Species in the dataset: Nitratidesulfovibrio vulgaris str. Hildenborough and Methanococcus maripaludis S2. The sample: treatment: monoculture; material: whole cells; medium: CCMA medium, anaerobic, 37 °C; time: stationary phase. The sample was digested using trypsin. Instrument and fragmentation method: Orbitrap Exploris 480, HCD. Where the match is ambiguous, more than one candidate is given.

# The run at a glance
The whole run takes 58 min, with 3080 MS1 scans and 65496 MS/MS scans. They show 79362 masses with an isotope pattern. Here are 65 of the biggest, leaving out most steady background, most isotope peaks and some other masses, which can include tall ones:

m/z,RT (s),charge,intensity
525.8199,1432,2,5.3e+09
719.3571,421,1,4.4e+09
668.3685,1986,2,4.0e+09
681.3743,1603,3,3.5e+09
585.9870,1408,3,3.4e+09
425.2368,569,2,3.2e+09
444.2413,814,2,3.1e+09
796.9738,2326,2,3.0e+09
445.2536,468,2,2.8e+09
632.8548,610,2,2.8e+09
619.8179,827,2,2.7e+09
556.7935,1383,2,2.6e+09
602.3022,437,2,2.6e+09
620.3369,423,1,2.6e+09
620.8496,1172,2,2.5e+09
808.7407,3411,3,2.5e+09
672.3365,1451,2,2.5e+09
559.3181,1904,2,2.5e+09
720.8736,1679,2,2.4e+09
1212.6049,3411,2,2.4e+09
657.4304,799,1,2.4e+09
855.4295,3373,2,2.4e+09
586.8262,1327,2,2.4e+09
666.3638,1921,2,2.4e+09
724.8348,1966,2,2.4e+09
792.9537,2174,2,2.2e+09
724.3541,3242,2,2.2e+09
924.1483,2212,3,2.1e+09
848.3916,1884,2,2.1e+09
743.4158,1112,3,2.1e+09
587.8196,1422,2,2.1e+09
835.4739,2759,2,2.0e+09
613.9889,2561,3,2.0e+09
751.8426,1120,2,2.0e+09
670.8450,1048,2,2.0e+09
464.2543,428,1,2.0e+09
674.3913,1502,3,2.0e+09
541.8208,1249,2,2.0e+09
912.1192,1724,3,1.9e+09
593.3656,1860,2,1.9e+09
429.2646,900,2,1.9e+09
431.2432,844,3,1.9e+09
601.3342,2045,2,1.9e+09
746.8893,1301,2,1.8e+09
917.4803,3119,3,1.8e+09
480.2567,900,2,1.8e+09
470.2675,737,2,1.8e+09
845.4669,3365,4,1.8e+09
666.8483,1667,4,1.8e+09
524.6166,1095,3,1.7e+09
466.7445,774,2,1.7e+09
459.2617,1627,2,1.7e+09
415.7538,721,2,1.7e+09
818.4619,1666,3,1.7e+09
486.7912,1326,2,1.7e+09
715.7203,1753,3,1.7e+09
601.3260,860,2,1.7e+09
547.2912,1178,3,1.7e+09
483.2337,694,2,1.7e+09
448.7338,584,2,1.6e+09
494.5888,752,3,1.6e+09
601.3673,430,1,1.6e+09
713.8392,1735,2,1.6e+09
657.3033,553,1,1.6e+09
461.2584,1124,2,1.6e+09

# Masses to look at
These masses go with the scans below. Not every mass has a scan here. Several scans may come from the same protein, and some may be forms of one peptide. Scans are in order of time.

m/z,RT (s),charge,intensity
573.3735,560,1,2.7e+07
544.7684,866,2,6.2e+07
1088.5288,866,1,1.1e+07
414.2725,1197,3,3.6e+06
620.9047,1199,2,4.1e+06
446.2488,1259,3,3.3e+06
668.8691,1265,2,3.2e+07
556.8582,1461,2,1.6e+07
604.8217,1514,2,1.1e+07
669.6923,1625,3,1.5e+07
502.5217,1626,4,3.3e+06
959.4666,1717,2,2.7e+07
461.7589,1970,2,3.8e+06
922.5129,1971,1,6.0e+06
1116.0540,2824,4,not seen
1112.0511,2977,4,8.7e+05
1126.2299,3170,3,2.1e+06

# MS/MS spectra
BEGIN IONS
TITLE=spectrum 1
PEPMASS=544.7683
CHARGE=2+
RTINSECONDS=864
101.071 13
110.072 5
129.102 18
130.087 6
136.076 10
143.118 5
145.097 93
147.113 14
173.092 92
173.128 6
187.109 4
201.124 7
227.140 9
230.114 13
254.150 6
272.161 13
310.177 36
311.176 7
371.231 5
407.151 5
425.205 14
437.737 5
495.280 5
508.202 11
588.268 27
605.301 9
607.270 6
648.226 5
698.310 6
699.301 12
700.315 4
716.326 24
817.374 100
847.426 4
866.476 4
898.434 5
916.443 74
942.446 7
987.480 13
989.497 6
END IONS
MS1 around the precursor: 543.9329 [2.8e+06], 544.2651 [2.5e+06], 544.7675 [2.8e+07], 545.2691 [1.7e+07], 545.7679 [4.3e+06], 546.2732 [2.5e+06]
Fragment annotation: [(147.113, "y(1) +K"), (310.177, "y(2) +Y"), (425.205, "y(3) +D"), (588.268, "y(4) +Y"), (716.326, "y(5) +Q"), (817.374, "y(6) +T"), (916.443, "y(7) +V"), (987.480, "y(8) +A"), (173.092, "b(2) +TA"), (272.161, "b(3) +V"), (129.102, "y(1)-H2O"), (130.087, "y(1)-NH3"), (698.310, "y(5)-H2O"), (699.301, "y(5)-NH3"), (898.434, "y(7)-H2O"), (254.150, "b(3)-H2O"), (145.097, "a(2)"), (173.128, "VT-CO internal"), (201.124, "VT internal"), (230.114, "TQ internal"), (508.202, "TQYD internal"), (101.071, "immonium Q"), (136.076, "immonium Y")]
Matches:
#1 TAVTQYDYK | 0.99

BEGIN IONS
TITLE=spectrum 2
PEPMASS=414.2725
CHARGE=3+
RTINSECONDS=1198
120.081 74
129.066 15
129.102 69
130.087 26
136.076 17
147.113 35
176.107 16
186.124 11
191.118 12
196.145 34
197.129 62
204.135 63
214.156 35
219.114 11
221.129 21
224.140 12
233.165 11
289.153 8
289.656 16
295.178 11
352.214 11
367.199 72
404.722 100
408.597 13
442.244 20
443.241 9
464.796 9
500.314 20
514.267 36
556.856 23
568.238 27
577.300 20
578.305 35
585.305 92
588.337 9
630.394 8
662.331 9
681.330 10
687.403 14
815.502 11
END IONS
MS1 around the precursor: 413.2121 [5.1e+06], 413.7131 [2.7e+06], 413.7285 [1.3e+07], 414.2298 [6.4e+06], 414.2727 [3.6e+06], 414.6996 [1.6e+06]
Fragment annotation: [(147.113, "y(1) +K"), (588.337, "y(5)"), (687.403, "y(6) +V"), (815.502, "y(7) +K"), (464.796, "y(8)++ +L"), (500.314, "y(9)++ +A"), (556.856, "y(10)++ +L"), (129.102, "y(1)-H2O"), (130.087, "y(1)-NH3"), (408.597, "precursor-NH3+++")]
Matches:
#1 KLALKVNDVLK | 0.90

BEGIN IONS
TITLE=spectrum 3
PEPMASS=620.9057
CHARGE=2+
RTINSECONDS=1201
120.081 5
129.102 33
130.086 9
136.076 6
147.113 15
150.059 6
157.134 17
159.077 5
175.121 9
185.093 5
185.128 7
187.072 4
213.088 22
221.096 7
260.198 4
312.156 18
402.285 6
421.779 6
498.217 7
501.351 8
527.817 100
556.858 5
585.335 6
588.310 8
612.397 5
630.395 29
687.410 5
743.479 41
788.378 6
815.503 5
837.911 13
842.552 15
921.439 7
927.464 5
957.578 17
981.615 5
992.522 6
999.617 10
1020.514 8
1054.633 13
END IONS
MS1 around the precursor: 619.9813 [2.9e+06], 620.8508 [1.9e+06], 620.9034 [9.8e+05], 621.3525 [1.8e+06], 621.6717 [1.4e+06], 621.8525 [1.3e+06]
The same neutral mass as scan 2, in a different charge state and at about the same time. The peaks in common include scan 2's y(1), y(6), y(7) and y(10)++.
Fragment annotation: [(147.113, "y(1) +K"), (260.198, "y(2) +L"), (687.410, "y(6)"), (815.503, "y(7) +K"), (999.617, "y(9) +AL"), (556.858, "y(10)++ +L"), (981.615, "b(9)"), (129.102, "y(1)-H2O"), (130.086, "y(1)-NH3"), (612.397, "precursor-NH3++")]
Matches:
#1 KLALKVNDVLK | 0.90
Probable co-eluting peptide: ADPDVIEVVKR [z=2] - y(1) 175.121, b(2) 187.072, y(3) 402.285, y(4) 501.351, y(5) 630.395, y(6) 743.479, y(7) 842.552, y(8) 957.578, y(9) 1054.633

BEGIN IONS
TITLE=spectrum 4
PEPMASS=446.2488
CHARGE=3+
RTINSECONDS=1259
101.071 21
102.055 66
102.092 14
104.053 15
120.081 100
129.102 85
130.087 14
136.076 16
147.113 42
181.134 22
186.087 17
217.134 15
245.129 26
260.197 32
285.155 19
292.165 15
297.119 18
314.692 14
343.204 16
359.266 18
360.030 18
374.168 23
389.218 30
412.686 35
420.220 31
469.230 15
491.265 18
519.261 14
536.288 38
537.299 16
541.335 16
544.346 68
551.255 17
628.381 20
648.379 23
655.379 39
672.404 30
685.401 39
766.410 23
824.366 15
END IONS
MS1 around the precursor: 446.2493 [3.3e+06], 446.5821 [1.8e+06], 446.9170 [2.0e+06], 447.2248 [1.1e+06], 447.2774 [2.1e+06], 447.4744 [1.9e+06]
Fragment annotation: [(147.113, "y(1) +K"), (260.197, "y(2) +L"), (359.266, "y(3) +V"), (544.346, "y(5) +GQ"), (672.404, "y(6) +Q"), (292.165, "b(2) +KY"), (389.218, "b(3) +P"), (536.288, "b(4) +F"), (129.102, "y(1)-H2O"), (130.087, "y(1)-NH3"), (655.379, "y(6)-NH3"), (519.261, "b(4)-NH3"), (186.087, "QG internal"), (217.134, "PF-CO internal"), (245.129, "PF internal"), (285.155, "GQV internal"), (374.168, "PFE internal"), (101.071, "immonium Q"), (102.055, "immonium E"), (120.081, "immonium F"), (136.076, "immonium Y")]
Matches:
#1 KYPFEQGQVLK | 0.99

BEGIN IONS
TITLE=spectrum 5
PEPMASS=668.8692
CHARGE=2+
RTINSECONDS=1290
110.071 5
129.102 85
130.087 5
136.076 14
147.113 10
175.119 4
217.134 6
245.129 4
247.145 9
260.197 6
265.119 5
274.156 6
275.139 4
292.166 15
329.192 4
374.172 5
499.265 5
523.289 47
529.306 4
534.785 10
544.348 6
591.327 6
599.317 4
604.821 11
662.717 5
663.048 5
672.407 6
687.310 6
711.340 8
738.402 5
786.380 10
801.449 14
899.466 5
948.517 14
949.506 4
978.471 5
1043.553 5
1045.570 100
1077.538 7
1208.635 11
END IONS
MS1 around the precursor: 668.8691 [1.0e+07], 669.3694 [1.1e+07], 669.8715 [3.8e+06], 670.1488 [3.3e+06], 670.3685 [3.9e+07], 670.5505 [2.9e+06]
The same neutral mass as scan 4, in a different charge state. Shared peaks include scan 4's b(2), y(1), y(2), y(5) and y(6).
Fragment annotation: [(147.113, "y(1) +K"), (260.197, "y(2) +L"), (544.348, "y(5) +GQV"), (672.407, "y(6) +Q"), (801.449, "y(7) +E"), (948.517, "y(8) +F"), (1045.570, "y(9) +P"), (523.289, "y(9)++"), (1208.635, "y(10) +Y"), (604.821, "y(10)++"), (292.166, "b(2) +KY"), (978.471, "b(8)"), (1077.538, "b(9) +V"), (129.102, "y(1)-H2O"), (130.087, "y(1)-NH3"), (274.156, "b(2)-H2O"), (275.139, "b(2)-NH3"), (217.134, "PF-CO internal"), (245.129, "PF internal"), (374.172, "PFE internal"), (687.310, "PFEQGQ internal"), (136.076, "immonium Y")]
Matches:
#1 KYPFEQGQVLK | 0.99

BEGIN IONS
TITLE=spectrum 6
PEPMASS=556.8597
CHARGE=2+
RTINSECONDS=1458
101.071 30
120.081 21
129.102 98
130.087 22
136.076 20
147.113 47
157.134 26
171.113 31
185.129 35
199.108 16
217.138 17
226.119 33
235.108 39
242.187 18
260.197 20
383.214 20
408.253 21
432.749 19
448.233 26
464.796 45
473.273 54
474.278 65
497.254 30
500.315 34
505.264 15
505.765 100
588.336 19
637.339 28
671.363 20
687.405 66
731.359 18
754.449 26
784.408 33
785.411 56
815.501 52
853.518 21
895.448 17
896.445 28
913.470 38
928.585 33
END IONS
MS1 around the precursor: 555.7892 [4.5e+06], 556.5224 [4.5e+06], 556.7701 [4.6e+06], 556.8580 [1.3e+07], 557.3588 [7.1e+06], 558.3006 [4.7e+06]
Compared with scan 2, the neutral mass is about 128.09 Da lighter. Recurring here: that scan's y(1), y(5), y(6), y(7), y(8)++ and y(9)++.
Fragment annotation: [(147.113, "y(1) +K"), (260.197, "y(2) +L"), (588.336, "y(5) +NDV"), (687.405, "y(6) +V"), (815.501, "y(7) +K"), (408.253, "y(7)++"), (928.585, "y(8) +L"), (464.796, "y(8)++"), (500.315, "y(9)++ +A"), (185.129, "b(2) +LA"), (754.449, "b(7)"), (853.518, "b(8) +V"), (129.102, "y(1)-H2O"), (130.087, "y(1)-NH3"), (242.187, "y(2)-H2O"), (157.134, "a(2)")]
Matches:
#1 LALKVNDVLK | 0.99

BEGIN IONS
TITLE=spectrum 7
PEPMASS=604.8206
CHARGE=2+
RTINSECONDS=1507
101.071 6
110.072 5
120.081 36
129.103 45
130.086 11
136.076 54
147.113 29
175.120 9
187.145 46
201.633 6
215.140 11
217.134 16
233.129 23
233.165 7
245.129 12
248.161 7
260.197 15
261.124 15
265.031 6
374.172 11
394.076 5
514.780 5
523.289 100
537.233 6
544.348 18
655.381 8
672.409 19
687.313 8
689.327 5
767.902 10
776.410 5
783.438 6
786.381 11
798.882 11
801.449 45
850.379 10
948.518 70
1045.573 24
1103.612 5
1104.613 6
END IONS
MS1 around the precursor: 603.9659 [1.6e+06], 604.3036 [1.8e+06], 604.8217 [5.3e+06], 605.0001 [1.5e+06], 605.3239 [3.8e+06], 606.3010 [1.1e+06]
Relative to scan 5, the neutral mass is about 128.10 Da lighter. The peaks in common include that scan's y(1), y(2), y(5), y(6), y(7), y(8), y(9) and y(9)++. Shifted by that mass: that scan's b(8) to 850.379 (b(7) here).
Fragment annotation: [(147.113, "y(1) +K"), (260.197, "y(2) +L"), (544.348, "y(5) +GQV"), (672.409, "y(6) +Q"), (801.449, "y(7) +E"), (948.518, "y(8) +F"), (1045.573, "y(9) +P"), (523.289, "y(9)++"), (261.124, "b(2) +YP"), (537.233, "b(4) +FE"), (850.379, "b(7) +QGQ"), (129.103, "y(1)-H2O"), (130.086, "y(1)-NH3"), (655.381, "y(6)-NH3"), (783.438, "y(7)-H2O"), (514.780, "y(9)-NH3++"), (233.129, "a(2)"), (217.134, "PF-CO internal"), (245.129, "PF internal"), (374.172, "PFE internal"), (687.313, "PFEQGQ internal"), (101.071, "immonium Q"), (120.081, "immonium F"), (136.076, "immonium Y")]
Matches:
#1 YPFEQGQVLK | 0.99

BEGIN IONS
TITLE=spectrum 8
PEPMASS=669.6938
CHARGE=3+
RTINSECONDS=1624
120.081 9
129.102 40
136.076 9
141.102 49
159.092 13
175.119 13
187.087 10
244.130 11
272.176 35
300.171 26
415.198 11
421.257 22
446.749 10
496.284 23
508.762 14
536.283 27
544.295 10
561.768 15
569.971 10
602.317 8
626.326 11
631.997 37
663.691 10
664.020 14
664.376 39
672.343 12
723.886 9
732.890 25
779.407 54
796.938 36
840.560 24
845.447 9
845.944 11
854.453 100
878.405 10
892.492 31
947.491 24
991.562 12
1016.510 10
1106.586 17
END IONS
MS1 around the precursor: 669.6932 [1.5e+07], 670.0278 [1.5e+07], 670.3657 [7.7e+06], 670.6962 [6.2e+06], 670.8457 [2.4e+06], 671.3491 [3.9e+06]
Fragment annotation: [(175.119, "y(1) +R"), (421.257, "y(3) +VF"), (536.283, "y(4) +D"), (664.376, "y(5) +K"), (779.407, "y(6) +D"), (892.492, "y(7) +L"), (446.749, "y(7)++"), (991.562, "y(8) +V"), (496.284, "y(8)++"), (1106.586, "y(9) +D"), (732.890, "y(12)++ +ETK"), (796.938, "y(13)++ +K"), (854.453, "y(14)++ +D"), (569.971, "y(14)+++"), (947.491, "y(15)++ +W"), (631.997, "y(15)+++"), (300.171, "b(2) +LW"), (415.198, "b(3) +D"), (672.343, "b(5) +KE"), (1016.510, "b(8) +TKD"), (508.762, "b(8)++"), (723.886, "y(12)-H2O++"), (845.447, "y(14)-H2O++"), (845.944, "y(14)-NH3++"), (272.176, "a(2)"), (663.691, "precursor-H2O+++"), (664.020, "precursor-NH3+++"), (244.130, "DK internal"), (120.081, "immonium F"), (159.092, "immonium W")]
Matches:
#1 LWDKETKDVLDKDVFR | 0.99

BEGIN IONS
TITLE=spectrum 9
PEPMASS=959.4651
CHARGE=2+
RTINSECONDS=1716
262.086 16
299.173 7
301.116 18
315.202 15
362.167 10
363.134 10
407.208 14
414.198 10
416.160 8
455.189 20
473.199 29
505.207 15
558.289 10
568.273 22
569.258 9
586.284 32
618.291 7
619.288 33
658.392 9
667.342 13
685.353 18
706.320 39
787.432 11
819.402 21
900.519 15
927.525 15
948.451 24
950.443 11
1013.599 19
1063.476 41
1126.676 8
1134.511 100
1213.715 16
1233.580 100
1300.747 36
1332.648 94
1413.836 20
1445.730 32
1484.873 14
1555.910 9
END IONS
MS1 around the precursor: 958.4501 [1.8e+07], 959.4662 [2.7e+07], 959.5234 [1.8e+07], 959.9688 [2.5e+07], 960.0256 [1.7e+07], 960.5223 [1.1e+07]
Fragment annotation: [(407.208, "y(3) +TMR"), (619.288, "y(5) +PD"), (706.320, "y(6) +S"), (819.402, "y(7) +I"), (948.451, "y(8) +E"), (1063.476, "y(9) +D"), (1134.511, "y(10) +A"), (1233.580, "y(11) +V"), (1332.648, "y(12) +V"), (1445.730, "y(13) +I"), (473.199, "b(5)"), (586.284, "b(6) +I"), (685.353, "b(7) +V"), (505.207, "y(4)-NH3"), (455.189, "b(5)-H2O"), (568.273, "b(6)-H2O"), (569.258, "b(6)-NH3"), (667.342, "b(7)-H2O"), (558.289, "a(6)"), (299.173, "GQI internal"), (301.116, "DGQ internal"), (414.198, "DGQI internal")]
Matches:
#1 TADGQIVVADEISPDTMR | 0.99
Probable co-eluting peptide: M[+15.9949]NTAALSSILLESQKPAK [z=2] - b(2) 262.086, y(3) 315.202, b(3) 363.134, b(6) 618.291, y(6) 658.392, y(7) 787.432, y(8) 900.519, y(9) 1013.599, y(11) 1213.715, y(12) 1300.747, y(13) 1413.836, y(14) 1484.873, y(15) 1555.910

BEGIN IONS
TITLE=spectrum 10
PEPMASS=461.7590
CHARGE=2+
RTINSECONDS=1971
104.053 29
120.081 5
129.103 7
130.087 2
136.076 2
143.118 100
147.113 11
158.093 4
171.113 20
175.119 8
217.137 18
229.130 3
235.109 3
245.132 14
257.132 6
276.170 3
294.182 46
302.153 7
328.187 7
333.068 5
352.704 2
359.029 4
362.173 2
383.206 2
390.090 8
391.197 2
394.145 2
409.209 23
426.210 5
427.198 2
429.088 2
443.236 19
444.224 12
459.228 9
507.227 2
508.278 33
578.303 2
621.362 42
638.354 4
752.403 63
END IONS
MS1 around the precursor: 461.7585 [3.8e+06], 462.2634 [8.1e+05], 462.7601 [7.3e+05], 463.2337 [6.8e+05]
Fragment annotation: [(147.113, "y(1) +K"), (294.182, "y(2) +F"), (409.209, "y(3) +D"), (508.278, "y(4) +V"), (621.362, "y(5) +L"), (752.403, "y(6) +M"), (171.113, "b(2) +GI"), (302.153, "b(3) +M"), (129.103, "y(1)-H2O"), (130.087, "y(1)-NH3"), (276.170, "y(2)-H2O"), (391.197, "y(3)-H2O"), (143.118, "a(2)"), (217.137, "IM-CO internal"), (245.132, "IM internal"), (328.187, "LVD internal"), (362.173, "VDF internal"), (459.228, "MLVD internal"), (104.053, "immonium M"), (120.081, "immonium F")]
Matches:
#1 GIMLVDFK | 0.99

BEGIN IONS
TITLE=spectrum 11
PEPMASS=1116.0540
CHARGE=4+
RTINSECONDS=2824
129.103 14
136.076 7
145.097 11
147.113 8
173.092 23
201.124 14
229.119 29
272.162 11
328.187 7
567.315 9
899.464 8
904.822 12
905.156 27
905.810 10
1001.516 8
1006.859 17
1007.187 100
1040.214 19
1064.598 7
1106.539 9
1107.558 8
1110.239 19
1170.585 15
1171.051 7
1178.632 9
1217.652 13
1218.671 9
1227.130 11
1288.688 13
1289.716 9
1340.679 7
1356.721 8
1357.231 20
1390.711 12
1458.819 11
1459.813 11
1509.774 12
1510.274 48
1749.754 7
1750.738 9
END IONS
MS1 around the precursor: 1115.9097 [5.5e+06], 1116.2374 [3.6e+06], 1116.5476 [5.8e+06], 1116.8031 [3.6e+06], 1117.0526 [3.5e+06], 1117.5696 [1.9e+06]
Relative to scan 1, this peptide measures about 3372.66 Da heavier. Recurring here: that scan's b(2), b(3) and y(1).
Fragment annotation: [(147.113, "y(1) +K"), (1217.652, "y(10)"), (1288.688, "y(11) +A"), (1458.819, "y(13) +GL"), (1356.721, "y(24)++"), (904.822, "y(24)+++"), (173.092, "b(2) +TA"), (272.162, "b(3) +V"), (1749.754, "b(15)"), (129.103, "y(1)-H2O"), (145.097, "a(2)"), (136.076, "immonium Y"), (905.156, "y(24)+++ 13C"), (1357.231, "y(24)++ 13C"), (1459.813, "y(13) 13C")]
Matches:
#1 TAVTQYDYKNDDYGDPM[+15.9949]LNNEIAIELGLATEEELVEIKK | 0.60

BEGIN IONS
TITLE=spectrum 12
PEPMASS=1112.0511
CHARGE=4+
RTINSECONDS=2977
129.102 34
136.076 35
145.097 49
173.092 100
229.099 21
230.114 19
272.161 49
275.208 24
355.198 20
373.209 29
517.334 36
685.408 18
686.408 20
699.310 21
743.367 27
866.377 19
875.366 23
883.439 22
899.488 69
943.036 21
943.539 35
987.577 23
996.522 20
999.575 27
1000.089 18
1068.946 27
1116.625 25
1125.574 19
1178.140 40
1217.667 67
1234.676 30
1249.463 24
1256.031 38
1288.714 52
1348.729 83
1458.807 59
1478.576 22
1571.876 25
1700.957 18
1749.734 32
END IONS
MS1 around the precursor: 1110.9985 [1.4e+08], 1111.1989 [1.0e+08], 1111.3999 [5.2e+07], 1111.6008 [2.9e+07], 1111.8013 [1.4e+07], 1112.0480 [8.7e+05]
Fragment annotation: [(275.208, "y(2) +KK"), (517.334, "y(4) +EI"), (987.577, "y(8)"), (1116.625, "y(9) +E"), (1217.667, "y(10) +T"), (1288.714, "y(11) +A"), (1458.807, "y(13) +GL"), (943.036, "y(17)++"), (999.575, "y(18)++ +I"), (1178.140, "y(21)++ +NNE"), (1234.676, "y(22)++ +L"), (1348.729, "y(24)++ +PM"), (899.488, "y(24)+++"), (173.092, "b(2) +TA"), (272.161, "b(3) +V"), (373.209, "b(4) +T"), (1749.734, "b(15)"), (875.366, "b(15)++"), (129.102, "y(1)-H2O"), (355.198, "b(4)-H2O"), (145.097, "a(2)"), (229.099, "PM internal"), (230.114, "TQ internal"), (699.310, "PMLNNE internal"), (136.076, "immonium Y"), (943.539, "y(17)++ 13C")]
Matches:
#1 TAVTQYDYKNDDYGDPMLNNEIAIELGLATEEELVEIKK | 0.90

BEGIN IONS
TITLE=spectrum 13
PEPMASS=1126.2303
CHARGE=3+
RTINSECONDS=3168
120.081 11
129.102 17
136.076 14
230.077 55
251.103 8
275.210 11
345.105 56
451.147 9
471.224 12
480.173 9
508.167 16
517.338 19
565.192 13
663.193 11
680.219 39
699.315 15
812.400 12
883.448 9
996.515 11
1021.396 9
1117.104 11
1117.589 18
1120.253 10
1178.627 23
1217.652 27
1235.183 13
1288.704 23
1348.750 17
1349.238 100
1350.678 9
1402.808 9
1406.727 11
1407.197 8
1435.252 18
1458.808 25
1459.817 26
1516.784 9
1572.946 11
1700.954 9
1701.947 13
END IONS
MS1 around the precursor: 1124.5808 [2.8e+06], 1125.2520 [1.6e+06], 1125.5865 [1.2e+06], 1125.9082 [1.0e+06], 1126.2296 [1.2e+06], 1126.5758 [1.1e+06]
Fragment annotation: [(275.210, "y(2) +KK"), (517.338, "y(4) +EI"), (1217.652, "y(10)"), (1288.704, "y(11) +A"), (1458.808, "y(13) +GL"), (1700.954, "y(15) +EL"), (1178.627, "y(21)++"), (1235.183, "y(22)++ +L"), (1349.238, "y(24)++ +PM"), (1406.727, "y(25)++ +D"), (1435.252, "y(26)++ +G"), (1516.784, "y(27)++ +Y"), (230.077, "b(2) +ND"), (345.105, "b(3) +D"), (508.167, "b(4) +Y"), (565.192, "b(5) +G"), (680.219, "b(6) +D"), (1021.396, "b(9) +PML"), (129.102, "y(1)-H2O"), (663.193, "b(6)-NH3"), (480.173, "a(4)"), (451.147, "DDYG internal"), (136.076, "immonium Y"), (1459.817, "y(13) 13C"), (1701.947, "y(15) 13C")]
Matches:
#1 NDDYGDPMLNN[+0.9840]EIAIELGLATEEELVEIKK | 0.45
#2 NDDYGDPMLN[+0.9840]NEIAIELGLATEEELVEIKK | 0.40

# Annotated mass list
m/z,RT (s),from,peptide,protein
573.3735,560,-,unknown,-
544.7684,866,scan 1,TAVTQYDYK,purC
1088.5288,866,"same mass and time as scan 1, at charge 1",TAVTQYDYK,purC
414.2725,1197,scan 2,KLALKVNDVLK,purC
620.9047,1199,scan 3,KLALKVNDVLK,purC
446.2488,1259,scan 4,KYPFEQGQVLK,purC
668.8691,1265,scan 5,KYPFEQGQVLK,purC
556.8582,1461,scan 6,LALKVNDVLK,purC
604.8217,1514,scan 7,YPFEQGQVLK,purC
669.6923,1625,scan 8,LWDKETKDVLDKDVFR,purC
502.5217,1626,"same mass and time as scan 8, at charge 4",LWDKETKDVLDKDVFR,purC
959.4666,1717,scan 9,TADGQIVVADEISPDTMR,purC
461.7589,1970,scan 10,GIMLVDFK,purC
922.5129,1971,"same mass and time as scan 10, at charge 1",GIMLVDFK,purC
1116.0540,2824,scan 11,TAVTQYDYKNDDYGDPM[+15.9949]LNNEIAIELGLATEEELVEIKK (uncertain),"purC, if the peptide is right"
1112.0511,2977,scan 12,TAVTQYDYKNDDYGDPMLNNEIAIELGLATEEELVEIKK,purC
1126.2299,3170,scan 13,NDDYGDPMLNN[+0.9840]EIAIELGLATEEELVEIKK (site uncertain),purC

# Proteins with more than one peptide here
- Scans 1, 2, 3, 4, 5, 6, 7, 8, 9, 10, 12 and 13: 10 peptides of Phosphoribosylaminoimidazole-succinocarboxamide synthase (purC, Q6LZT3). These scans cover residues 113-172, 179-186 and 192-225 of its 246 residues. Scan 11 may belong here too.